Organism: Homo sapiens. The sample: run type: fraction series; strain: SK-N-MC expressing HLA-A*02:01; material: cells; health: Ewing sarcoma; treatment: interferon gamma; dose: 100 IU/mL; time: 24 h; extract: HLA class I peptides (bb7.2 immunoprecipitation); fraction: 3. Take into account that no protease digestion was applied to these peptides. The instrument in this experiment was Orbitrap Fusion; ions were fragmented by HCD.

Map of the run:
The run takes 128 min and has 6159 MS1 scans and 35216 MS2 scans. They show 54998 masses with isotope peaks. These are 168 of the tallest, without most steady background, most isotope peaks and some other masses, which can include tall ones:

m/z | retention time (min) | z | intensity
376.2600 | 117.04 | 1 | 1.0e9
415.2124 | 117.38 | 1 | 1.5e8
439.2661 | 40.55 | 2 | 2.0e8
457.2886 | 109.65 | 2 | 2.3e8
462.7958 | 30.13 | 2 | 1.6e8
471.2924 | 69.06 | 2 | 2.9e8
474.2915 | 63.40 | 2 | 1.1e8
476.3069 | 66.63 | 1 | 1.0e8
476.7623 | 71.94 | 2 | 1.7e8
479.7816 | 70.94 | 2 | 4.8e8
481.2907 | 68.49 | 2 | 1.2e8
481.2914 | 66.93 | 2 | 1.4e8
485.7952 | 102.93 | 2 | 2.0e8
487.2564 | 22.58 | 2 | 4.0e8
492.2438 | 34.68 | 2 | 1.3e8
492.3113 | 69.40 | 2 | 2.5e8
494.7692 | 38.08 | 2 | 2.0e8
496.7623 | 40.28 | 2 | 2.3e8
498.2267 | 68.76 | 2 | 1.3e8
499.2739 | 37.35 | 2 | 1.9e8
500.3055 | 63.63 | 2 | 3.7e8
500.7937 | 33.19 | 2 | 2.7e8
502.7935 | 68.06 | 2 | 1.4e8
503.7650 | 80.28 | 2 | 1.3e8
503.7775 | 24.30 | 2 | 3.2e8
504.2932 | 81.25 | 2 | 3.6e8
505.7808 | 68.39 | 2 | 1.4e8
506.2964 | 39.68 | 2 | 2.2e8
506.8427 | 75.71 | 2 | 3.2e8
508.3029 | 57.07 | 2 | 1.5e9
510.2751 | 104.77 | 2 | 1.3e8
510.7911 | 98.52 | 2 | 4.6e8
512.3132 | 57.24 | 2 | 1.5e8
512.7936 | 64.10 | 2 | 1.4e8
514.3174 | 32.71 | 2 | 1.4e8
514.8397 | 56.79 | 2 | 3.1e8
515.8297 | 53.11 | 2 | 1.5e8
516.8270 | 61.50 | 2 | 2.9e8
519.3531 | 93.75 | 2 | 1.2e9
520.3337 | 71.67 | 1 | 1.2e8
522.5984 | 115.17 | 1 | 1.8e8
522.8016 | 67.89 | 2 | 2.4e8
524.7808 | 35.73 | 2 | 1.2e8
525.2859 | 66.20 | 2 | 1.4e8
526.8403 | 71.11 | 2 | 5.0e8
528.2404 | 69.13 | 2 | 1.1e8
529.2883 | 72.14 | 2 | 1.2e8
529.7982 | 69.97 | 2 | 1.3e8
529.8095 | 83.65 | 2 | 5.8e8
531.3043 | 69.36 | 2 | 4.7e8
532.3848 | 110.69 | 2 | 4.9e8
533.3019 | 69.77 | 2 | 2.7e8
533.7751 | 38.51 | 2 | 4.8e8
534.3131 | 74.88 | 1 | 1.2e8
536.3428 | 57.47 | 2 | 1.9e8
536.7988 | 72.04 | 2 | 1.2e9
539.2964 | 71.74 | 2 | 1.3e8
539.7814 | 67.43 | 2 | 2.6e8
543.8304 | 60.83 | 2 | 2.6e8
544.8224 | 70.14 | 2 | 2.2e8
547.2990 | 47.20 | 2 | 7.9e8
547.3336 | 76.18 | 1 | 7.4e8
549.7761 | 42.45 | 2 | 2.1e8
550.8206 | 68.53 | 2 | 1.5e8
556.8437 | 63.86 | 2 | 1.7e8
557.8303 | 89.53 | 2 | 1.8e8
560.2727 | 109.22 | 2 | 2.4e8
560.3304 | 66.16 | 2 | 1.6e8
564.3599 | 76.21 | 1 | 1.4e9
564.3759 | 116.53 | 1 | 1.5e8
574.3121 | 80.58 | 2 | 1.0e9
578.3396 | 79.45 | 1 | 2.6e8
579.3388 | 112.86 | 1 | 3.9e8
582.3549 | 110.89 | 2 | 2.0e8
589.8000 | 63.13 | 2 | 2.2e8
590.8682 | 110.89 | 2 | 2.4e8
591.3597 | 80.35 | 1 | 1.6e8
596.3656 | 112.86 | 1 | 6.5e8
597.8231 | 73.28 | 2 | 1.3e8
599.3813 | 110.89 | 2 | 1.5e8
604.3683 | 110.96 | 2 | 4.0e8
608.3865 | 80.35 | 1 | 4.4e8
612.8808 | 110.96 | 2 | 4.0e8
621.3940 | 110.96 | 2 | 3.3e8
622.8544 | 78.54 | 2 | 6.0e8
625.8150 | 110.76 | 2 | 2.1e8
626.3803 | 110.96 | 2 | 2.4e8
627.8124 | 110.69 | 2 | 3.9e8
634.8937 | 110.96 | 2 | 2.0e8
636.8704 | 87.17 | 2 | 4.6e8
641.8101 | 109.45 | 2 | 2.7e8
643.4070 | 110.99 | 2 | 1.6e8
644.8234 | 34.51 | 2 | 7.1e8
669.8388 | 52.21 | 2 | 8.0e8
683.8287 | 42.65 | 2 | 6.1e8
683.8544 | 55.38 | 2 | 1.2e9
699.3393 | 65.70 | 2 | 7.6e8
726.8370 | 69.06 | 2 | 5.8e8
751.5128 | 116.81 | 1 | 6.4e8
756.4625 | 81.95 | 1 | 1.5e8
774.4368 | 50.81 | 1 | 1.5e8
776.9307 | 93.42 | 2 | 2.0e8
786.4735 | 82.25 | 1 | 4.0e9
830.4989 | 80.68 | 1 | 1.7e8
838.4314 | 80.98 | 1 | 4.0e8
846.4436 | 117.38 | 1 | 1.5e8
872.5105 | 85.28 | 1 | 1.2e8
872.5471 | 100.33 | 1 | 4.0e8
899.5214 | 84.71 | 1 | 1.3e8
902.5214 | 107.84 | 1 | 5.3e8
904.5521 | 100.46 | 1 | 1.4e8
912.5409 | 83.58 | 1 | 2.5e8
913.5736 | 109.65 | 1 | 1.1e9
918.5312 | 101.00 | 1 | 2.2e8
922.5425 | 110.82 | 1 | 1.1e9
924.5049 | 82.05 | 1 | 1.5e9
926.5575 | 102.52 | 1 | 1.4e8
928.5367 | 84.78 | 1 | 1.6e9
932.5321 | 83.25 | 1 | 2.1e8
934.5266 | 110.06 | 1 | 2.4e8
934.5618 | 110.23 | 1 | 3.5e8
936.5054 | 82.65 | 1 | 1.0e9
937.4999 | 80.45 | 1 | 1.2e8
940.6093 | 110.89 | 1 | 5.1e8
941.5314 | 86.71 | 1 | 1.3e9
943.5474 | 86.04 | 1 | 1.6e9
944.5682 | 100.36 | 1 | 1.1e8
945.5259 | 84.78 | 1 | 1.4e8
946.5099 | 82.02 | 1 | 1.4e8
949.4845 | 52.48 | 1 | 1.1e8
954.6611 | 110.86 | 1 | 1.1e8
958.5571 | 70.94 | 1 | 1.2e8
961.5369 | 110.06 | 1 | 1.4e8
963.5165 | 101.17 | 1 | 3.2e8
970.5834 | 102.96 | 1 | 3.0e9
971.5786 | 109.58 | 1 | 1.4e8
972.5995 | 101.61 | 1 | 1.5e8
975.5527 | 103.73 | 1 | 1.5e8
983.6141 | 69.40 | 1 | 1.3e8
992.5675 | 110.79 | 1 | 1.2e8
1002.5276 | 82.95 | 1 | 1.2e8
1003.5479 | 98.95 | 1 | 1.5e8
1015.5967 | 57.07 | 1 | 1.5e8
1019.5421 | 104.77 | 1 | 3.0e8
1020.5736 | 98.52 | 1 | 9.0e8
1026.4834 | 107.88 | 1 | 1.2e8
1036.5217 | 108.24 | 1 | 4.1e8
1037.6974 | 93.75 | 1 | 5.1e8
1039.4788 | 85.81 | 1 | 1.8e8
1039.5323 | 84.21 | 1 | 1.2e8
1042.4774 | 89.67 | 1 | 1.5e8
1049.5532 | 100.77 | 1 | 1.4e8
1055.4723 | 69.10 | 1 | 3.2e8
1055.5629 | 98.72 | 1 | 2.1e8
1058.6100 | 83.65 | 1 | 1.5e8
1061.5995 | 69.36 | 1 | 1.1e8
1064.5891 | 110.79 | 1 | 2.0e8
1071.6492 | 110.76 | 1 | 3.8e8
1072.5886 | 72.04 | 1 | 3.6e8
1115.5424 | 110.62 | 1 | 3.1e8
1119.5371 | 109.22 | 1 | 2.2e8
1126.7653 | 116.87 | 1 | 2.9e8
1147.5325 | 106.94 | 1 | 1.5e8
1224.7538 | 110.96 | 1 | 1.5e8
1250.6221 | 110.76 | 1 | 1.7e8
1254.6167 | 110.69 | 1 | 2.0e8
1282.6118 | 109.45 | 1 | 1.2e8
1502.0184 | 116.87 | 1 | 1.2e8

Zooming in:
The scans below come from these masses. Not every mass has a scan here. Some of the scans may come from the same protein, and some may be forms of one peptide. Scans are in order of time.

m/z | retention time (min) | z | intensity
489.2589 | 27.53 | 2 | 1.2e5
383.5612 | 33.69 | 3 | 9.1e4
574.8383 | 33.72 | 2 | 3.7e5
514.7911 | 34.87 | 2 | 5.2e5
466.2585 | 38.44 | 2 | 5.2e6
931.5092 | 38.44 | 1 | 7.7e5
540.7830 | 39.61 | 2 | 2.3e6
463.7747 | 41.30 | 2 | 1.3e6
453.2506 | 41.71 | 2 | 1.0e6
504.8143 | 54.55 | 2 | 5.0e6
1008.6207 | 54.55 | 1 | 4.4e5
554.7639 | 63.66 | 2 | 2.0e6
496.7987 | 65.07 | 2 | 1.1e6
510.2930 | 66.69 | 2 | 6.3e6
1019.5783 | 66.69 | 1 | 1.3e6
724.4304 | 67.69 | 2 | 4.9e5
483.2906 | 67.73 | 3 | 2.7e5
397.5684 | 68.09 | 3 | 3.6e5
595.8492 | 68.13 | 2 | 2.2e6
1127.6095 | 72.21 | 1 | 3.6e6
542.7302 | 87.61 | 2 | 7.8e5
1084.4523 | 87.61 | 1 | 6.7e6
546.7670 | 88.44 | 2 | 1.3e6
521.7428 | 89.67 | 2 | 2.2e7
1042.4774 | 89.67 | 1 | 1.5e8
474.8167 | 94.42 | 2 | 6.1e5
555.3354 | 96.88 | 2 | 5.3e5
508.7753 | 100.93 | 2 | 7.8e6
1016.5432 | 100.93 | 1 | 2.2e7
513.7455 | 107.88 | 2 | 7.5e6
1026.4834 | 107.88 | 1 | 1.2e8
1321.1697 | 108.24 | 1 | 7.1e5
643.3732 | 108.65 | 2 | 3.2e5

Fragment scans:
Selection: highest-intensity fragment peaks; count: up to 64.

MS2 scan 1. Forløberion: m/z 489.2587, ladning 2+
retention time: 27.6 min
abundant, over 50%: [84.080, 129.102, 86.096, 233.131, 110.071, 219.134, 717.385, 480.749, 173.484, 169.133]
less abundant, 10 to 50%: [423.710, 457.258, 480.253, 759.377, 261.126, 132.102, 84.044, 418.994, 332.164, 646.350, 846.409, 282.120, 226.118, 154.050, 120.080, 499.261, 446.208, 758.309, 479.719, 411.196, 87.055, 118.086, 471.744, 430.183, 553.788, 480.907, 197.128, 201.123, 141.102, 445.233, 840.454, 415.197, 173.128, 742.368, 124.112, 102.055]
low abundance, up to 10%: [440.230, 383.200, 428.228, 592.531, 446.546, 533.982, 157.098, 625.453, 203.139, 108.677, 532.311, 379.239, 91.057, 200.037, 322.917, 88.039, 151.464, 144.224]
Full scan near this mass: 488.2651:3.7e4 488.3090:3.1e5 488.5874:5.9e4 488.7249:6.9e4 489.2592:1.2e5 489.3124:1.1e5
Annotated peaks: 132.102 [y1 +L], 219.134 [y2 +S], 532.311 [y5 +KNA], 646.350 [y6 +N], 717.385 [y7 +A], 261.126 [b2 +M[+15.9949]L], 332.164 [b3 +A], 446.208 [b4 +N], 759.377 [b7 +KNA], 846.409 [b8 +S], 423.710 [b8^2+], 201.123 [y2-18], 197.128 [b2-64], 415.197 [b8-17^2+], 233.131 [a2], 457.258 [prec-64^2+], 480.253 [prec-18^2+], 480.749 [prec-17^2+], 428.228 [int(ANKN)], 84.080 [immonium K-17], 86.096 [immonium L/I], 87.055 [immonium N]
Top candidate: M[+15.9949]LANKNASL 99%

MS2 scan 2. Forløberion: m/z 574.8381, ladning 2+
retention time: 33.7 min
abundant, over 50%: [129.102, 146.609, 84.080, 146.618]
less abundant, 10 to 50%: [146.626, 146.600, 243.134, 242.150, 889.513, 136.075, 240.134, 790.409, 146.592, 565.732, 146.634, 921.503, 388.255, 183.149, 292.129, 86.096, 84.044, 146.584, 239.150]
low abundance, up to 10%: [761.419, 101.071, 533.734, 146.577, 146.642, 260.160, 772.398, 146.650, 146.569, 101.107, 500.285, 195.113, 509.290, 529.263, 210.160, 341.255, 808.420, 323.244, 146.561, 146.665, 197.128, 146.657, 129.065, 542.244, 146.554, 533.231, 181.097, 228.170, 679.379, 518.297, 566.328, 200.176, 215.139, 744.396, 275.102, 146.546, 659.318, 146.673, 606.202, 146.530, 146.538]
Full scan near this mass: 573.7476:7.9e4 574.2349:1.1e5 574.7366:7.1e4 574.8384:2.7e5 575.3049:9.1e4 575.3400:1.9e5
Annotated peaks: 260.160 [y2 +QL], 388.255 [y3 +K], 679.379 [y5 +YQ], 808.420 [y6 +E], 921.503 [y7 +I], 228.170 [b2 +KV], 341.255 [b3 +I], 761.419 [b6 +EYQ], 889.513 [b7 +K], 509.290 [b8^2+ +Q], 242.150 [y2-18], 243.134 [y2-17], 790.409 [y6-18], 210.160 [b2-18], 323.244 [b3-18], 744.396 [b6-17], 500.285 [b8-18^2+], 101.107 [a1], 200.176 [a2], 566.328 [prec-17^2+], 84.044 [immonium E-18], 84.080 [immonium K-17], 86.096 [immonium L/I], 101.071 [immonium Q], 136.075 [immonium Y]
Top candidate: KVIEYQKQL 99%

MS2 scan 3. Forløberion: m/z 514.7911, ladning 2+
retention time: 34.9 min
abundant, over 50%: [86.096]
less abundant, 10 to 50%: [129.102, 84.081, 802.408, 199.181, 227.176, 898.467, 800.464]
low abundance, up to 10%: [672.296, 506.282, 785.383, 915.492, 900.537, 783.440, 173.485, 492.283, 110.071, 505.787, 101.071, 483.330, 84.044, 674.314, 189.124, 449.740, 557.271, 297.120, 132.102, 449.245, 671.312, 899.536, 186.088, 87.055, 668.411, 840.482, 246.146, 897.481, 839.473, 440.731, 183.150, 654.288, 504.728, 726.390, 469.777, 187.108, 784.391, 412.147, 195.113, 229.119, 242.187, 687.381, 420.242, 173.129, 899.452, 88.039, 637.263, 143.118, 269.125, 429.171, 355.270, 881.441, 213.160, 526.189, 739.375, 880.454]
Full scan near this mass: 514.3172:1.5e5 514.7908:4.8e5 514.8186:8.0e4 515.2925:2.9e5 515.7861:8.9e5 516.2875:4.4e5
Annotated peaks: 132.102 [y1 +L], 246.146 [y2 +N], 674.314 [y6], 802.408 [y7 +K], 915.492 [y8 +L], 227.176 [b2 +LL], 355.270 [b3 +K], 483.330 [b4 +Q], 668.411 [b6 +GQ], 783.440 [b7 +D], 897.481 [b8 +N], 449.245 [b8^2+], 229.119 [y2-17], 784.391 [y7-18], 785.383 [y7-17], 898.467 [y8-17], 449.740 [y8-17^2+], 880.454 [b8-17], 440.731 [b8-17^2+], 199.181 [a2], 505.787 [prec-18^2+], 506.282 [prec-17^2+], 186.088 [int(QG)], 242.187 [int(LK)], 429.171 [int(QGQD)], 84.044 [immonium Q-17], 84.081 [immonium K-17], 86.096 [immonium L/I], 87.055 [immonium N], 88.039 [immonium D], 101.071 [immonium Q]
Top candidate: LLKQGQDNL 99%

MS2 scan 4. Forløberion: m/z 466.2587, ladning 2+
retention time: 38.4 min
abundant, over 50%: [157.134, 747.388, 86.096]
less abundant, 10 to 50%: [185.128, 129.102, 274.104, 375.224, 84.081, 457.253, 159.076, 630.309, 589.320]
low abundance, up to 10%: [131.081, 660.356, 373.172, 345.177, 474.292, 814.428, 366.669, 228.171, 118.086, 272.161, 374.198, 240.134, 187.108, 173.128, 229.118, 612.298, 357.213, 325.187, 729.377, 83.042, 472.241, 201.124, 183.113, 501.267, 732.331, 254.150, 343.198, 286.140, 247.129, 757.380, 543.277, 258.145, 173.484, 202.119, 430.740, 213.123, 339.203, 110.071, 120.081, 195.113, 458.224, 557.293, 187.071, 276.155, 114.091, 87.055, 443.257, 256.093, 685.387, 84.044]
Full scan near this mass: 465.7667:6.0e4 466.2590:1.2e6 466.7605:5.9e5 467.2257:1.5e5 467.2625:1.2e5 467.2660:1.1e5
Annotated peaks: 118.086 [y1 +V], 247.129 [y2 +E], 375.224 [y3 +K], 474.292 [y4 +V], 589.320 [y5 +D], 660.356 [y6 +A], 747.388 [y7 +S], 374.198 [y7^2+], 430.740 [y8^2+ +I], 185.128 [b2 +AI], 272.161 [b3 +S], 343.198 [b4 +A], 458.224 [b5 +D], 557.293 [b6 +V], 685.387 [b7 +K], 814.428 [b8 +E], 229.118 [y2-18], 357.213 [y3-18], 729.377 [y7-18], 254.150 [b3-18], 325.187 [b4-18], 157.134 [a2], 457.253 [prec-18^2+], 131.081 [int(SA-28)], 159.076 [int(SA)], 173.128 [int(IS-28)], 183.113 [int(IS-18)], 187.071 [int(AD)], 201.124 [int(IS)], 228.171 [int(VK)], 240.134 [int(KE-18)], 256.093 [int(SAD-18)], 258.145 [int(KE)], 274.104 [int(SAD)], 286.140 [int(ADV)], 373.172 [int(SADV)], 472.241 [int(DVKE)], 84.044 [immonium E-18], 84.081 [immonium K-17], 86.096 [immonium L/I]
Top candidate: AISADVKEV 99%

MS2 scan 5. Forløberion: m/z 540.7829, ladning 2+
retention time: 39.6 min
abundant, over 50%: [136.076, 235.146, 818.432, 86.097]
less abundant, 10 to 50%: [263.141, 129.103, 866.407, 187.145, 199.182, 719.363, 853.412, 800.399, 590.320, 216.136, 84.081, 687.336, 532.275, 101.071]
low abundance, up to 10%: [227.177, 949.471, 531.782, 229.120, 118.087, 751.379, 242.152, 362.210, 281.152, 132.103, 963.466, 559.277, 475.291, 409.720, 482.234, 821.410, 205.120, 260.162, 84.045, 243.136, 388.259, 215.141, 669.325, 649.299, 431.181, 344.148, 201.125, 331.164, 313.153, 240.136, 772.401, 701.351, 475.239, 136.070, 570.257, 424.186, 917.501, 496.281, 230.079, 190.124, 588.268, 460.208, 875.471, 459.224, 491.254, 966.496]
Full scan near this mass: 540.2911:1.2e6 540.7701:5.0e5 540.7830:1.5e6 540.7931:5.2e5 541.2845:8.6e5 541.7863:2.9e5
Annotated peaks: 132.103 [y1 +L], 260.162 [y2 +Q], 388.259 [y3 +K], 475.291 [y4 +S], 590.320 [y5 +D], 719.363 [y6 +E], 818.432 [y7 +V], 409.720 [y7^2+], 917.501 [y8 +V], 263.141 [b2 +YV], 362.210 [b3 +V], 491.254 [b4 +E], 821.410 [b7 +DSK], 949.471 [b8 +Q], 475.239 [b8^2+], 242.152 [y2-18], 243.136 [y2-17], 701.351 [y6-18], 588.268 [b5-18], 235.146 [a2], 531.782 [prec-18^2+], 532.275 [prec-17^2+], 201.125 [int(VE-28)], 216.136 [int(SK)], 229.120 [int(VE)], 313.153 [int(DSK-18)], 331.164 [int(DSK)], 344.148 [int(VED)], 431.181 [int(VEDS)], 459.224 [int(DSKQ)], 460.208 [int(EDSK)], 84.045 [immonium E-18], 84.081 [immonium K-17], 86.097 [immonium L/I], 101.071 [immonium Q], 136.076 [immonium Y]
Top candidate: YVVEDSKQL 99%
Likely also present: IIDNQKYSV [z=2] - 118.087 [y1], 205.120 [y2], 227.177 [b2], 496.281 [y4], 853.412 [y7], 875.471 [b7], 966.496 [y8]

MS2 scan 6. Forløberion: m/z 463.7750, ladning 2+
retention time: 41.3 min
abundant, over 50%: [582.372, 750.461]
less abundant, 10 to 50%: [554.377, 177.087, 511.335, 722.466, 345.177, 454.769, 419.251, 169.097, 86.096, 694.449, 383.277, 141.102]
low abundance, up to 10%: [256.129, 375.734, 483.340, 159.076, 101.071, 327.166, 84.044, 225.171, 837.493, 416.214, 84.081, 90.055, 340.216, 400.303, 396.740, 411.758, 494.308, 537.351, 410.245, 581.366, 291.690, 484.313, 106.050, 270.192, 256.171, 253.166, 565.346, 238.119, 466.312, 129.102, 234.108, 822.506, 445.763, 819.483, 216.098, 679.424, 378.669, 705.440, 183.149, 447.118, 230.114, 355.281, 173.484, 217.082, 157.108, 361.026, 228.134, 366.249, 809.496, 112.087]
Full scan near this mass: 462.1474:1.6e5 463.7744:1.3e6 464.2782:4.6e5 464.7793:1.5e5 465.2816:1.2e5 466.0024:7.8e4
Annotated peaks: 90.055 [y1 +A], 177.087 [y2 +S], 345.177 [y4 +PA], 416.214 [y5 +A], 270.192 [b2 +RL], 383.277 [b3 +L], 511.335 [b4 +Q], 256.171 [b4^2+], 582.372 [b5 +A], 291.690 [b5^2+], 679.424 [b6 +P], 340.216 [b6^2+], 750.461 [b7 +A], 375.734 [b7^2+], 837.493 [b8 +S], 419.251 [b8^2+], 159.076 [y2-18], 230.114 [y3-18], 327.166 [y4-18], 253.166 [b2-17], 366.249 [b3-17], 494.308 [b4-17], 565.346 [b5-17], 819.483 [b8-18], 410.245 [b8-18^2+], 355.281 [a3], 483.340 [a4], 554.377 [a5], 722.466 [a7], 809.496 [a8], 454.769 [prec-18^2+], 141.102 [int(AP-28)], 169.097 [int(AP)], 238.119 [int(PAS-18)], 256.129 [int(PAS)], 84.044 [immonium Q-17], 86.096 [immonium L/I], 101.071 [immonium Q], 112.087 [immonium R-17]
Top candidate: RLLQAPASA 99%

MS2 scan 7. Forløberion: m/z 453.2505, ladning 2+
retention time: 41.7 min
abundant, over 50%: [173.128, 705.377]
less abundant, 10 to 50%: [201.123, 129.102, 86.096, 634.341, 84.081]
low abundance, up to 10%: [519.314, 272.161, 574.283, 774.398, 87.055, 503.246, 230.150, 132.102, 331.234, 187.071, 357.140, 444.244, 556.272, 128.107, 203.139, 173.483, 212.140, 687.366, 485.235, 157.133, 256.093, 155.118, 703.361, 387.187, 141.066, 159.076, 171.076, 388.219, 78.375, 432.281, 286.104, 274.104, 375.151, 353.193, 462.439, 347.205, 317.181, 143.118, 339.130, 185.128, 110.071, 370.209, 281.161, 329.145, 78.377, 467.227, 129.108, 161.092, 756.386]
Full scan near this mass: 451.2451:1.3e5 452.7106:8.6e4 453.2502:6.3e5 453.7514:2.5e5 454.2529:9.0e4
Annotated peaks: 132.102 [y1 +L], 203.139 [y2 +A], 331.234 [y3 +K], 432.281 [y4 +T], 519.314 [y5 +S], 634.341 [y6 +D], 705.377 [y7 +A], 353.193 [y7^2+], 201.123 [b2 +SL], 272.161 [b3 +A], 387.187 [b4 +D], 703.361 [b7 +STK], 774.398 [b8 +A], 185.128 [y2-18], 687.366 [y7-18], 756.386 [b8-18], 173.128 [a2], 444.244 [prec-18^2+], 159.076 [int(AD-28)], 187.071 [int(AD)], 212.140 [int(TK-18)], 230.150 [int(TK)], 256.093 [int(ADS-18)], 274.104 [int(ADS)], 317.181 [int(STK)], 375.151 [int(ADST)], 388.219 [int(STKA)], 84.081 [immonium K-17], 86.096 [immonium L/I]
Top candidate: SLADSTKAL 99%

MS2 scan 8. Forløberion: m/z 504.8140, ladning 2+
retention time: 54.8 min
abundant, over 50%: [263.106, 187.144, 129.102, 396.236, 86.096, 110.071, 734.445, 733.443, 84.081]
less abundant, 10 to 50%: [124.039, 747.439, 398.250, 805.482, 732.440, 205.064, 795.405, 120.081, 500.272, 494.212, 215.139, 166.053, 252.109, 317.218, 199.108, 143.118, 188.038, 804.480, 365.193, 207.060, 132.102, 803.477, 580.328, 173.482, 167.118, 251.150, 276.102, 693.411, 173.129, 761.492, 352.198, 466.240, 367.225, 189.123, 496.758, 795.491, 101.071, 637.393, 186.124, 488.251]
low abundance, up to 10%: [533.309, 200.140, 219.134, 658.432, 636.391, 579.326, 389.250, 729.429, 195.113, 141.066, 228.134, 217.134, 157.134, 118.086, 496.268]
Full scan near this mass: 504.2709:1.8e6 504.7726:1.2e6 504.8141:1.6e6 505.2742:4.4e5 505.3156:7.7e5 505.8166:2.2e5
Annotated peaks: 132.102 [y1 +L], 189.123 [y2 +G], 317.218 [y3 +K], 215.139 [b2 +TL], 352.198 [b3 +H], 466.240 [b4 +N], 579.326 [b5 +I], 803.477 [b7-17], 187.144 [a2], 365.193 [int(LHN)], 84.081 [immonium K-17], 86.096 [immonium L/I], 110.071 [immonium H]
Top candidate: TLHNIIKGL 99%

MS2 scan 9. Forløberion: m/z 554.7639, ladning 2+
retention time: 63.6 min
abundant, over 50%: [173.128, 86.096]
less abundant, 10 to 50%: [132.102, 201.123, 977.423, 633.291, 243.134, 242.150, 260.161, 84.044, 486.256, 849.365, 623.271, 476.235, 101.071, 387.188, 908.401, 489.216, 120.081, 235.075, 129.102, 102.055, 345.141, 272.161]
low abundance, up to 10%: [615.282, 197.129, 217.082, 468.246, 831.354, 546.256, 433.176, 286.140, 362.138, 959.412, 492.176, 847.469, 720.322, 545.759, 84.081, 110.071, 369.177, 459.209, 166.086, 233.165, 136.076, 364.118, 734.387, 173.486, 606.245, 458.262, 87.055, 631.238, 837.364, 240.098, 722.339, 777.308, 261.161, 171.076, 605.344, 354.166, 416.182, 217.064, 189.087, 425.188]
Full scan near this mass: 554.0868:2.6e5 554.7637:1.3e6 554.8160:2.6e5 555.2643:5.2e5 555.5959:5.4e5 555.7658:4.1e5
Annotated peaks: 132.102 [y1 +L], 260.161 [y2 +Q], 476.235 [y4 +SE], 623.271 [y5 +M[+15.9949]], 722.339 [y6 +V], 837.364 [y7 +D], 908.401 [y8 +A], 201.123 [b2 +SL], 272.161 [b3 +A], 387.188 [b4 +D], 486.256 [b5 +V], 633.291 [b6 +M[+15.9949]], 720.322 [b7 +S], 849.365 [b8 +E], 977.423 [b9 +Q], 242.150 [y2-18], 243.134 [y2-17], 459.209 [y4-17], 606.245 [y5-17], 369.177 [b4-18], 468.246 [b5-18], 615.282 [b6-18], 831.354 [b8-18], 959.412 [b9-18], 173.128 [a2], 458.262 [a5], 545.759 [prec-18^2+], 189.087 [int(SE-28)], 217.064 [int(M[+15.9949]S-18)], 217.082 [int(SE)], 235.075 [int(M[+15.9949]S)], 286.140 [int(ADV)], 345.141 [int(SEQ)], 362.138 [int(DVM[+15.9949])], 364.118 [int(M[+15.9949]SE)], 433.176 [int(ADVM[+15.9949])], 492.176 [int(M[+15.9949]SEQ)], 84.044 [immonium E-18], 86.096 [immonium L/I], 101.071 [immonium Q], 102.055 [immonium E], 546.256 [prec-18^2+ 13C]
Top candidate: SLADVM[+15.9949]SEQL 99%

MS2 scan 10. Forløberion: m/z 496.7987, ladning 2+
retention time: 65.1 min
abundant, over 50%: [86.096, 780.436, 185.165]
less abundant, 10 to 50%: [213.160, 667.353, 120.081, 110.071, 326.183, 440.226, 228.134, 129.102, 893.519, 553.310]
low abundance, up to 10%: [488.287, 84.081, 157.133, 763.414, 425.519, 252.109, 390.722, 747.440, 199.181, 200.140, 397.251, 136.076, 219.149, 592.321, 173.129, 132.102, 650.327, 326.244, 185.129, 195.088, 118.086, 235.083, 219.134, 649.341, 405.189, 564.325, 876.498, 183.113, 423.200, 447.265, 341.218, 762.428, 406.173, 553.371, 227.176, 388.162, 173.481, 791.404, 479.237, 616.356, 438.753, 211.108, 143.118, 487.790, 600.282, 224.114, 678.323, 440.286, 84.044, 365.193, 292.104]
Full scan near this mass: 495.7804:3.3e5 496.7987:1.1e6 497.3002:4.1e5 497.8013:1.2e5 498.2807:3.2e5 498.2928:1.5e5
Annotated peaks: 132.102 [y1 +L], 326.183 [y3 +HG], 440.226 [y4 +N], 553.310 [y5 +I], 667.353 [y6 +N], 780.436 [y7 +L], 390.722 [y7^2+], 893.519 [y8 +L], 447.265 [y8^2+], 213.160 [b2 +VL], 326.244 [b3 +L], 440.286 [b4 +N], 553.371 [b5 +I], 423.200 [y4-17], 650.327 [y6-17], 763.414 [y7-17], 876.498 [y8-17], 438.753 [y8-17^2+], 185.165 [a2], 487.790 [prec-18^2+], 488.287 [prec-17^2+], 195.088 [int(HG)], 199.181 [int(LL-28)], 200.140 [int(LN-28)], 224.114 [int(NH-28)], 227.176 [int(LL)], 228.134 [int(LN)], 252.109 [int(NH)], 341.218 [int(LLN)], 365.193 [int(INH)], 479.237 [int(NINH)], 86.096 [immonium L/I], 110.071 [immonium H]
Top candidate: VLLNINHGL 99%

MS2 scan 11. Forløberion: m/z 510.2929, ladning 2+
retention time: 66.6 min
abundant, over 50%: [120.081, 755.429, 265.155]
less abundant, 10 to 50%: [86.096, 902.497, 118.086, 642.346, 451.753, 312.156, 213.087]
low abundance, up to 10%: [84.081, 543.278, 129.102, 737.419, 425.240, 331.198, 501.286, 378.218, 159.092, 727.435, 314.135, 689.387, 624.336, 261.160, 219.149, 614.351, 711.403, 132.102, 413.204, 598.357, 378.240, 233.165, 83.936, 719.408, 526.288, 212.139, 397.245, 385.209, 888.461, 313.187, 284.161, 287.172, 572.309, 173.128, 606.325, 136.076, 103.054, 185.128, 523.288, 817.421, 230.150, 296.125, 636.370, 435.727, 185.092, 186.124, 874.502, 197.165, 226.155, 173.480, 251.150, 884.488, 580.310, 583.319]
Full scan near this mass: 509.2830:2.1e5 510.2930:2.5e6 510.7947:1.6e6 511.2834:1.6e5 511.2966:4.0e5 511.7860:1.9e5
Annotated peaks: 118.086 [y1 +V], 265.155 [y2 +F], 378.240 [y3 +I], 689.387 [y6 +PDV], 230.150 [b2 +KT], 331.198 [b3 +T], 543.278 [b5 +PD], 642.346 [b6 +V], 755.429 [b7 +I], 378.218 [b7^2+], 902.497 [b8 +F], 451.753 [b8^2+], 212.139 [b2-18], 313.187 [b3-18], 624.336 [b6-18], 737.419 [b7-18], 884.488 [b8-18], 614.351 [a6], 727.435 [a7], 874.502 [a8], 501.286 [prec-18^2+], 185.092 [int(PD-28)], 213.087 [int(PD)], 233.165 [int(IF-28)], 261.160 [int(IF)], 296.125 [int(TPD-18)], 312.156 [int(PDV)], 314.135 [int(TPD)], 413.204 [int(TPDV)], 425.240 [int(PDVI)], 572.309 [int(PDVIF)], 84.081 [immonium K-17], 86.096 [immonium L/I], 120.081 [immonium F]
Top candidate: KTTPDVIFV 99%

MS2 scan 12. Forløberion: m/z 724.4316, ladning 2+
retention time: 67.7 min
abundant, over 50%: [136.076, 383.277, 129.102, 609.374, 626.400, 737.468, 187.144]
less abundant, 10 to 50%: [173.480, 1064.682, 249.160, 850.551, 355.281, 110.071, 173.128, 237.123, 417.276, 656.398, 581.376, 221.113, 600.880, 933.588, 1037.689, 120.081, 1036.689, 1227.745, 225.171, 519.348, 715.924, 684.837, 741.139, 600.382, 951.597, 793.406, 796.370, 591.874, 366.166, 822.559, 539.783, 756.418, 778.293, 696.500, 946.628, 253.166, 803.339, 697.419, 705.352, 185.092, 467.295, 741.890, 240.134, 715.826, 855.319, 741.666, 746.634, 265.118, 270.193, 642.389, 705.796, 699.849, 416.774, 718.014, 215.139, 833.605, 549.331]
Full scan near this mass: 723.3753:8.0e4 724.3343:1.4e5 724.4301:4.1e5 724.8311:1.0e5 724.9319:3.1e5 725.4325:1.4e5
Annotated peaks: 221.113 [y2 +TT], 270.193 [b2 +RL], 383.277 [b3 +L], 609.374 [b5 +PE], 737.468 [b6 +K], 850.551 [b7 +L], 951.597 [b8 +T], 1064.682 [b9 +I], 1227.745 [b10 +Y], 366.166 [y3-18], 253.166 [b2-17], 416.774 [b7-18^2+], 933.588 [b8-18], 467.295 [b8-18^2+], 355.281 [a3], 581.376 [a5], 822.559 [a7], 1036.689 [a9], 715.924 [prec-17^2+], 136.076 [immonium Y], 1037.689 [a9 13C]
Top candidate: RLLPEKLTIYTT 99%

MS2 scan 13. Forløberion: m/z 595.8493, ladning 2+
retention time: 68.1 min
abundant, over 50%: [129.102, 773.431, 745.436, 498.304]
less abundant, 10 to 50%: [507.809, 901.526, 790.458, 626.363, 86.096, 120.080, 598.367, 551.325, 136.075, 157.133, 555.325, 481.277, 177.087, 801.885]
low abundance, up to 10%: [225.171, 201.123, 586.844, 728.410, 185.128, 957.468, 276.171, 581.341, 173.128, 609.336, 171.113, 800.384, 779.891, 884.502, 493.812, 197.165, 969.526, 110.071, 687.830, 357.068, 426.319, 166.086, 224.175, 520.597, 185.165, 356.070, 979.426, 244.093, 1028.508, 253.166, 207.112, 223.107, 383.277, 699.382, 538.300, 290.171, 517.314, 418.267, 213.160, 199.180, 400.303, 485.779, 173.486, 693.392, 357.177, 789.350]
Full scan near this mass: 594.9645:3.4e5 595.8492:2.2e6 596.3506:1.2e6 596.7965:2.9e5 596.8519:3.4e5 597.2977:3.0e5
Annotated peaks: 177.087 [y2 +SA], 290.171 [y3 +L], 418.267 [y4 +K], 693.392 [y7 +GAF], 383.277 [b3 +RLL], 498.304 [b4 +D], 555.325 [b5 +G], 626.363 [b6 +A], 773.431 [b7 +F], 901.526 [b8 +K], 507.809 [b9^2+ +L], 551.325 [b10^2+ +S], 253.166 [b2-17], 481.277 [b4-17], 538.300 [b5-17], 609.336 [b6-17], 884.502 [b8-17], 598.367 [a6], 745.436 [a7], 586.844 [prec-18^2+], 173.128 [int(LS-28)], 201.123 [int(LS)], 244.093 [int(DGA)], 276.171 [int(FK)], 357.177 [int(LDGA)], 86.096 [immonium L/I], 120.080 [immonium F]
Top candidate: RLLDGAFKLSA 99%

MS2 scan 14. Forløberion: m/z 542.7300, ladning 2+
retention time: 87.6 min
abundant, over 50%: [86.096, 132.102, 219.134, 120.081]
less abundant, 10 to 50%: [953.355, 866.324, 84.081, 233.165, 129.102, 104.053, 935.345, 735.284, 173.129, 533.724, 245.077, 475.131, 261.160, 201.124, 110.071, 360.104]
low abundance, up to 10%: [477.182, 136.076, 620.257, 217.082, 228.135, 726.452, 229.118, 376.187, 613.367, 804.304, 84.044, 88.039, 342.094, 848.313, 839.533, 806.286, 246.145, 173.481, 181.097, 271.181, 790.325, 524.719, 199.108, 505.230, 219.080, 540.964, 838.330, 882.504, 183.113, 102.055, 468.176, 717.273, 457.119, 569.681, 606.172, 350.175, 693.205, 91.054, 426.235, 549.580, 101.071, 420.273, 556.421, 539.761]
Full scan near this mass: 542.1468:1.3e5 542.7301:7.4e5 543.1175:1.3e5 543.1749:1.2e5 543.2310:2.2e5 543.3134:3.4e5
Annotated peaks: 132.102 [y1 +L], 219.134 [y2 +S], 350.175 [y3 +M], 261.160 [b2 +FL], 376.187 [b3 +D], 505.230 [b4 +E], 620.257 [b5 +D], 735.284 [b6 +D], 866.324 [b7 +M], 953.355 [b8 +S], 201.124 [y2-18], 806.286 [y7-18], 717.273 [b6-18], 848.313 [b7-18], 935.345 [b8-18], 233.165 [a2], 838.330 [a7], 533.724 [prec-18^2+], 217.082 [int(DE-28)], 219.080 [int(MS)], 229.118 [int(LD)], 245.077 [int(DE)], 342.094 [int(DED-18)], 360.104 [int(DED)], 475.131 [int(DEDD)], 84.044 [immonium E-18], 86.096 [immonium L/I], 88.039 [immonium D], 102.055 [immonium E], 104.053 [immonium M], 120.081 [immonium F]
Top candidate: FLDEDDMSL 99%

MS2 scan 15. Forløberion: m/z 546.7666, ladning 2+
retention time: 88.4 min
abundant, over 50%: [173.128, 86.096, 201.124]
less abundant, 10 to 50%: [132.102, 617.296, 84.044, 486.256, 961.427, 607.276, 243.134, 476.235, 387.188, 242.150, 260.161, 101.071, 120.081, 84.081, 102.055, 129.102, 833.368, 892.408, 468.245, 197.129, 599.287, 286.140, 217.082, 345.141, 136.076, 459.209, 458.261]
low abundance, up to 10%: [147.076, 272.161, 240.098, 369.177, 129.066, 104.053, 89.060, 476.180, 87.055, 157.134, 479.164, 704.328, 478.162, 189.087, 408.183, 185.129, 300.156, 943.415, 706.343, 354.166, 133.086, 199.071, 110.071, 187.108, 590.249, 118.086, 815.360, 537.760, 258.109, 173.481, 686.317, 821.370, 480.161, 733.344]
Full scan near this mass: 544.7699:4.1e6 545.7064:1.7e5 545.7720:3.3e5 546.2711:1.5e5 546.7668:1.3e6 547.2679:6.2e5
Relative to scan 9, this peptide measures about 15.99 Da lighter. The peaks in common include scan 9's b2, b3, b4, b5, y1, y2 and y4. Moved by the same mass: that scan's b6 to 617.296, b7 to 704.328, b8 to 833.368, b9 to 961.427, y5 to 607.276.
Annotated peaks: 132.102 [y1 +L], 260.161 [y2 +Q], 476.235 [y4 +SE], 607.276 [y5 +M], 706.343 [y6 +V], 821.370 [y7 +D], 892.408 [y8 +A], 201.124 [b2 +SL], 272.161 [b3 +A], 387.188 [b4 +D], 486.256 [b5 +V], 617.296 [b6 +M], 704.328 [b7 +S], 833.368 [b8 +E], 961.427 [b9 +Q], 242.150 [y2-18], 243.134 [y2-17], 459.209 [y4-17], 590.249 [y5-17], 369.177 [b4-18], 468.245 [b5-18], 599.287 [b6-18], 686.317 [b7-18], 815.360 [b8-18], 943.415 [b9-18], 173.128 [a2], 458.261 [a5], 537.760 [prec-18^2+], 157.134 [int(LA-28)], 185.129 [int(LA)], 189.087 [int(SE-28)], 199.071 [int(SE-18)], 217.082 [int(SE)], 240.098 [int(EQ-18)], 258.109 [int(EQ)], 286.140 [int(ADV)], 300.156 [int(LAD)], 345.141 [int(SEQ)], 476.180 [int(MSEQ)], 84.044 [immonium E-18], 86.096 [immonium L/I], 101.071 [immonium Q], 102.055 [immonium E], 104.053 [immonium M]
Top candidate: SLADVMSEQL 99%

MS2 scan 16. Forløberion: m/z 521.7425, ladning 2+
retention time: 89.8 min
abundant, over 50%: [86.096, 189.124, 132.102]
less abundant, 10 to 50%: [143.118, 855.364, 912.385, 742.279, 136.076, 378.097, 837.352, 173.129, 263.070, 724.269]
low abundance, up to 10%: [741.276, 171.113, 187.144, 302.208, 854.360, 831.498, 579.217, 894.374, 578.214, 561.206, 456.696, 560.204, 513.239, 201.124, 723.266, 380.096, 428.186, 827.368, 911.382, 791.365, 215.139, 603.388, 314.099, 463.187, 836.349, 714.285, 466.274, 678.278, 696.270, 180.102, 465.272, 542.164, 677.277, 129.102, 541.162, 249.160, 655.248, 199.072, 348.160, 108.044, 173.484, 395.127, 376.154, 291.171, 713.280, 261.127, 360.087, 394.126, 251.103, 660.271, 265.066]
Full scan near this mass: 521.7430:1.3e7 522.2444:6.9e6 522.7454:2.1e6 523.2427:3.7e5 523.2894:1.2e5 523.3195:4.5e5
Annotated peaks: 132.102 [y1 +L], 189.124 [y2 +G], 302.208 [y3 +L], 465.272 [y4 +Y], 201.124 [b2 +SL], 348.160 [b3 +M[+15.9949]], 463.187 [b4 +D], 578.214 [b5 +D], 741.276 [b6 +Y], 854.360 [b7 +L], 911.382 [b8 +G], 171.113 [y2-18], 560.204 [b5-18], 677.277 [b6-64], 723.266 [b6-18], 836.349 [b7-18], 173.129 [a2], 713.280 [a6], 261.127 [int(LM[+15.9949])], 263.070 [int(M[+15.9949]D)], 376.154 [int(LM[+15.9949]D)], 378.097 [int(M[+15.9949]DD)], 394.126 [int(DDY)], 541.162 [int(M[+15.9949]DDY)], 86.096 [immonium L/I], 136.076 [immonium Y]
Top candidate: SLM[+15.9949]DDYLGL 99%

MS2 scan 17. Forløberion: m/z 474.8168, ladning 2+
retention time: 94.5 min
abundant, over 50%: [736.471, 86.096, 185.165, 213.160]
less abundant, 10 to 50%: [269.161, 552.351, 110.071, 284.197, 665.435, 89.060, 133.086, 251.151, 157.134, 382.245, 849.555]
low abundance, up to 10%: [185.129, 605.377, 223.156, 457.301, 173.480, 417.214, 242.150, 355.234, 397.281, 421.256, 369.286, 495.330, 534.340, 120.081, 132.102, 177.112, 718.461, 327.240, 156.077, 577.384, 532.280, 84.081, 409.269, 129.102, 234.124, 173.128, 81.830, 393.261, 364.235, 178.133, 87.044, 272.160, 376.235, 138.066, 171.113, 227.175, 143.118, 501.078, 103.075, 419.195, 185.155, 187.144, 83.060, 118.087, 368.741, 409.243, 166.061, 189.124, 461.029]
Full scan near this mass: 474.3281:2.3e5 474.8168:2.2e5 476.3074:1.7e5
Annotated peaks: 132.102 [y1 +I], 269.161 [y2 +H], 382.245 [y3 +L], 495.330 [y4 +L], 552.351 [y5 +G], 665.435 [y6 +I], 736.471 [y7 +A], 368.741 [y7^2+], 849.555 [y8 +L], 213.160 [b2 +VL], 284.197 [b3 +A], 397.281 [b4 +I], 409.269 [b8^2+], 251.151 [y2-18], 364.235 [y3-18], 185.165 [a2], 369.286 [a4], 143.118 [int(IG-28)], 157.134 [int(LA-28)], 171.113 [int(IG)], 185.129 [int(LA)], 227.175 [int(LL)], 242.150 [int(AIG)], 355.234 [int(LAIG)], 421.256 [int(GLLH)], 86.096 [immonium L/I], 110.071 [immonium H]
Top candidate: VLAIGLLHI 99%

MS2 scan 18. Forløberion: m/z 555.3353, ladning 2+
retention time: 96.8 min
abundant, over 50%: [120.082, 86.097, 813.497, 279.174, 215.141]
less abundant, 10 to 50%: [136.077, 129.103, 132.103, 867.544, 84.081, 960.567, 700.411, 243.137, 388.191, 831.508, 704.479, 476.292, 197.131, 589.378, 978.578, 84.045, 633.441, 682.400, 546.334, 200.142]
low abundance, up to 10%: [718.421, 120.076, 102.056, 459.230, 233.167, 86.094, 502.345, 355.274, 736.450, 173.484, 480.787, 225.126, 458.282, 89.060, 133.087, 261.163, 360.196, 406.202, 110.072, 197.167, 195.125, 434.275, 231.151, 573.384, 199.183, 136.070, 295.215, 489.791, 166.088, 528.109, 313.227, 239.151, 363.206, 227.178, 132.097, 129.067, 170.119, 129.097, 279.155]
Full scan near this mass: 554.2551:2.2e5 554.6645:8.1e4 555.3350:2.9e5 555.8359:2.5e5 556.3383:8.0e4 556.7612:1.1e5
Annotated peaks: 132.103 [y1 +L], 279.174 [y2 +F], 633.441 [y5 +KLI], 704.479 [y6 +A], 867.544 [y7 +Y], 434.275 [y7^2+], 243.137 [b2 +EL], 406.202 [b3 +Y], 718.421 [b6 +AKL], 831.508 [b7 +I], 978.578 [b8 +F], 489.791 [b8^2+], 261.163 [y2-18], 225.126 [b2-18], 388.191 [b3-18], 459.230 [b4-18], 700.411 [b6-18], 813.497 [b7-18], 960.567 [b8-18], 480.787 [b8-18^2+], 102.056 [a1], 215.141 [a2], 546.334 [prec-18^2+], 199.183 [int(LI-28)], 200.142 [int(AK)], 227.178 [int(LI)], 313.227 [int(AKL)], 355.274 [int(KLI)], 363.206 [int(YAK)], 476.292 [int(LYAK)], 502.345 [int(KLIF)], 84.045 [immonium E-18], 84.081 [immonium K-17], 86.097 [immonium L/I], 120.082 [immonium F], 136.077 [immonium Y]
Top candidate: ELYAKLIFL 99%

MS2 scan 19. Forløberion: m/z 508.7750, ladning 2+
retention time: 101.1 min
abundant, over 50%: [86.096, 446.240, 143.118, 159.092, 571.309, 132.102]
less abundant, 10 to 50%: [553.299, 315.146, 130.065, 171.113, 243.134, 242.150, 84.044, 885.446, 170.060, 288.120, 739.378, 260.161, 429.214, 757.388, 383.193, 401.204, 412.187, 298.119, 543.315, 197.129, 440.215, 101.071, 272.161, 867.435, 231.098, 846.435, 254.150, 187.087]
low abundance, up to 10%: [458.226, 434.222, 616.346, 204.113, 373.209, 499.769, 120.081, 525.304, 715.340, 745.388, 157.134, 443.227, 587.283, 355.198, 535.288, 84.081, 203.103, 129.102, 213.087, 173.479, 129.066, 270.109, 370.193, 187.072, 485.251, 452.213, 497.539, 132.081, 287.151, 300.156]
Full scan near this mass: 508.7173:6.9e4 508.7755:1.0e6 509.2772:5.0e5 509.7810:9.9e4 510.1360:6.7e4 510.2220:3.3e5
Annotated peaks: 132.102 [y1 +L], 260.161 [y2 +Q], 446.240 [y3 +W], 616.346 [y5 +GI], 745.388 [y6 +E], 846.435 [y7 +T], 171.113 [b2 +GL], 272.161 [b3 +T], 401.204 [b4 +E], 458.226 [b5 +G], 571.309 [b6 +I], 757.388 [b7 +W], 885.446 [b8 +Q], 242.150 [y2-18], 243.134 [y2-17], 429.214 [y3-17], 254.150 [b3-18], 383.193 [b4-18], 440.215 [b5-18], 553.299 [b6-18], 739.378 [b7-18], 867.435 [b8-18], 143.118 [a2], 373.209 [a4], 543.315 [a6], 499.769 [prec-18^2+], 187.072 [int(EG)], 203.103 [int(TE-28)], 213.087 [int(TE-18)], 231.098 [int(TE)], 270.109 [int(TEG-18)], 287.151 [int(WQ-28)], 288.120 [int(TEG)], 300.156 [int(EGI)], 315.146 [int(WQ)], 485.251 [int(GIWQ)], 84.044 [immonium E-18], 86.096 [immonium L/I], 101.071 [immonium Q], 159.092 [immonium W]
Top candidate: GLTEGIWQL 99%

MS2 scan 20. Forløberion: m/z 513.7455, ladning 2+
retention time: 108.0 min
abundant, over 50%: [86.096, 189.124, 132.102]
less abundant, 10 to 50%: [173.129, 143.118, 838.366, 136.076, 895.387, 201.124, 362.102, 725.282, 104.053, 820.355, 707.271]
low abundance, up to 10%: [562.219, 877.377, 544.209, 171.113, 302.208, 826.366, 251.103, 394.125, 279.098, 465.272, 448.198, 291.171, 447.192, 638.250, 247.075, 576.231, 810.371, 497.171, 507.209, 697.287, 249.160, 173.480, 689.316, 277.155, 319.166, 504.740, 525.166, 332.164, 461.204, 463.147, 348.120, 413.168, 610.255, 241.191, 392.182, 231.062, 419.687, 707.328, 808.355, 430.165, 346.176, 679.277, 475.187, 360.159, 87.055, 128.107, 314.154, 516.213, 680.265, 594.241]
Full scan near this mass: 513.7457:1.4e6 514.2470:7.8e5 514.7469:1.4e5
Against scan 16, the neutral mass is about 15.99 Da lighter. The peaks in common include scan 16's b2, y1, y2, y3 and y4. Moved by the same mass: that scan's b3 to 332.164, b4 to 447.192, b5 to 562.219, b6 to 725.282, b7 to 838.366.
Annotated peaks: 132.102 [y1 +L], 189.124 [y2 +G], 302.208 [y3 +L], 465.272 [y4 +Y], 826.366 [y7 +MDD], 201.124 [b2 +SL], 332.164 [b3 +M], 447.192 [b4 +D], 562.219 [b5 +D], 725.282 [b6 +Y], 838.366 [b7 +L], 895.387 [b8 +G], 171.113 [y2-18], 808.355 [y7-18], 314.154 [b3-18], 544.209 [b5-18], 707.271 [b6-18], 820.355 [b7-18], 877.377 [b8-18], 173.129 [a2], 697.287 [a6], 810.371 [a7], 504.740 [prec-18^2+], 231.062 [int(DD)], 247.075 [int(MD)], 249.160 [int(YL-28)], 251.103 [int(DY-28)], 277.155 [int(YL)], 279.098 [int(DY)], 360.159 [int(LMD)], 362.102 [int(MDD)], 392.182 [int(DYL)], 394.125 [int(DDY)], 475.187 [int(LMDD)], 507.209 [int(DDYL)], 525.166 [int(MDDY)], 86.096 [immonium L/I], 104.053 [immonium M], 136.076 [immonium Y]
Top candidate: SLMDDYLGL 99%

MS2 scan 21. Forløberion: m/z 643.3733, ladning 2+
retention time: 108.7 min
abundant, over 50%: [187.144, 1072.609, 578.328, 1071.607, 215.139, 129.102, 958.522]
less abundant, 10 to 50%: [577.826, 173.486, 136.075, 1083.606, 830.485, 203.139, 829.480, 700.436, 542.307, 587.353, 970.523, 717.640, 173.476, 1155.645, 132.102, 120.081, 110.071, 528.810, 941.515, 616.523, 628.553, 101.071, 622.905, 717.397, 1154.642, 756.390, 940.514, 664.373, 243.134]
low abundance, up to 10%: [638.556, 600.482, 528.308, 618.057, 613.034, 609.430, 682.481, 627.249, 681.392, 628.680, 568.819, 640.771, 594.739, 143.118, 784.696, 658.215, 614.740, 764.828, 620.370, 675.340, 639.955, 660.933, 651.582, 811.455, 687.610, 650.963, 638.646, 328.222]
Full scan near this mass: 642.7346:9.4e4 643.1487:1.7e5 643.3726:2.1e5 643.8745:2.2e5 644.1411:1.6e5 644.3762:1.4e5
Annotated peaks: 132.102 [y1 +L], 203.139 [y2 +A], 587.353 [y5 +RDL], 700.436 [y6 +I], 829.480 [y7 +E], 958.522 [y8 +E], 1071.607 [y9 +L], 215.139 [b2 +TL], 328.222 [b3 +L], 970.523 [b8], 1083.606 [b9 +L], 542.307 [b9^2+], 1154.642 [b10 +A], 577.826 [b10^2+], 940.514 [y8-18], 568.819 [b10-18^2+], 187.144 [a2], 243.134 [int(LE)], 578.328 [b10^2+ 13C], 1072.609 [y9 13C]
Top candidate: TLLEEIRDLAL 99%

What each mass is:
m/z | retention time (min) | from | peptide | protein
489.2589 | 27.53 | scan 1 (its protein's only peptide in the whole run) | M[+15.9949]LANKNASL | PRRX1 (rests on one peptide)
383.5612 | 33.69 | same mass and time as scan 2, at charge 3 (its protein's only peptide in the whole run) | KVIEYQKQL | LZTS3 (rests on one peptide)
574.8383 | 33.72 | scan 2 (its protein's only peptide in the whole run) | KVIEYQKQL | LZTS3 (rests on one peptide)
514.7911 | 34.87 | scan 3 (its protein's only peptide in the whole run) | LLKQGQDNL | ERP29 (rests on one peptide)
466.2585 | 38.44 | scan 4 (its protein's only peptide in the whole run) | AISADVKEV | CAMKMT (rests on one peptide)
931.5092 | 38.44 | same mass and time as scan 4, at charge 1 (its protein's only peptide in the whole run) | AISADVKEV | CAMKMT (rests on one peptide)
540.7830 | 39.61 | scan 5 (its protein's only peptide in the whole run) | YVVEDSKQL | TRAPPC8 (rests on one peptide)
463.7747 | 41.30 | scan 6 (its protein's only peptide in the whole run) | RLLQAPASA | RTN4RL2 (rests on one peptide)
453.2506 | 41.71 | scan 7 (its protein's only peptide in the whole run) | SLADSTKAL | CCDC71L (rests on one peptide)
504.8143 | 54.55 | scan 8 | TLHNIIKGL | CCDC152
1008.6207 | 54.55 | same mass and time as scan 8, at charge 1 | TLHNIIKGL | CCDC152
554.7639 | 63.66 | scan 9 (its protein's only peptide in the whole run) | SLADVM[+15.9949]SEQL | RIOK3 (rests on one peptide)
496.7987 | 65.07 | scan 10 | VLLNINHGL | ATG2B
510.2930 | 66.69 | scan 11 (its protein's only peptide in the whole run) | KTTPDVIFV | RPS24 (rests on one peptide)
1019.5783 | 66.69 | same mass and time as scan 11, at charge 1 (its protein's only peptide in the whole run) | KTTPDVIFV | RPS24 (rests on one peptide)
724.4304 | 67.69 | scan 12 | RLLPEKLTIYTT | NCBP1
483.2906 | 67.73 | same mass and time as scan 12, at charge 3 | RLLPEKLTIYTT | NCBP1
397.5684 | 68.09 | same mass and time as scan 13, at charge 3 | RLLDGAFKLSA | CLASP1
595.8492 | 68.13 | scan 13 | RLLDGAFKLSA | CLASP1
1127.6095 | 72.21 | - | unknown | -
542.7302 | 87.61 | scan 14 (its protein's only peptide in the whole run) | FLDEDDMSL | ANKLE2 (rests on one peptide)
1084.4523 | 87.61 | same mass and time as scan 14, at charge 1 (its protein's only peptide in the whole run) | FLDEDDMSL | ANKLE2 (rests on one peptide)
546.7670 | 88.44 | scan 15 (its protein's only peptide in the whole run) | SLADVMSEQL | RIOK3 (rests on one peptide)
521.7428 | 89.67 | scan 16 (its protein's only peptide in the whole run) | SLM[+15.9949]DDYLGL | POLR2G (rests on one peptide)
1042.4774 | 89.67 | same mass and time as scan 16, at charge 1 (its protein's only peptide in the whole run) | SLM[+15.9949]DDYLGL | POLR2G (rests on one peptide)
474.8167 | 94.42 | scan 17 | VLAIGLLHI | ORMDL3
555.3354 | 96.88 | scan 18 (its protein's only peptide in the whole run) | ELYAKLIFL | PIEZO1 (rests on one peptide)
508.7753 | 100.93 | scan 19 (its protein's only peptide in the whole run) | GLTEGIWQL | UIMC1 (rests on one peptide)
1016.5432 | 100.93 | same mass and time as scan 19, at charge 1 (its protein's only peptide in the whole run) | GLTEGIWQL | UIMC1 (rests on one peptide)
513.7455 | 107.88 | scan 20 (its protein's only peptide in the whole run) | SLMDDYLGL | POLR2G (rests on one peptide)
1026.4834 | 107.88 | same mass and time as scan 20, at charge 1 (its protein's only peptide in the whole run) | SLMDDYLGL | POLR2G (rests on one peptide)
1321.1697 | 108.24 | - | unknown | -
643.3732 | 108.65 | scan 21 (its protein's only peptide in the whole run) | TLLEEIRDLAL | DIS3L (rests on one peptide)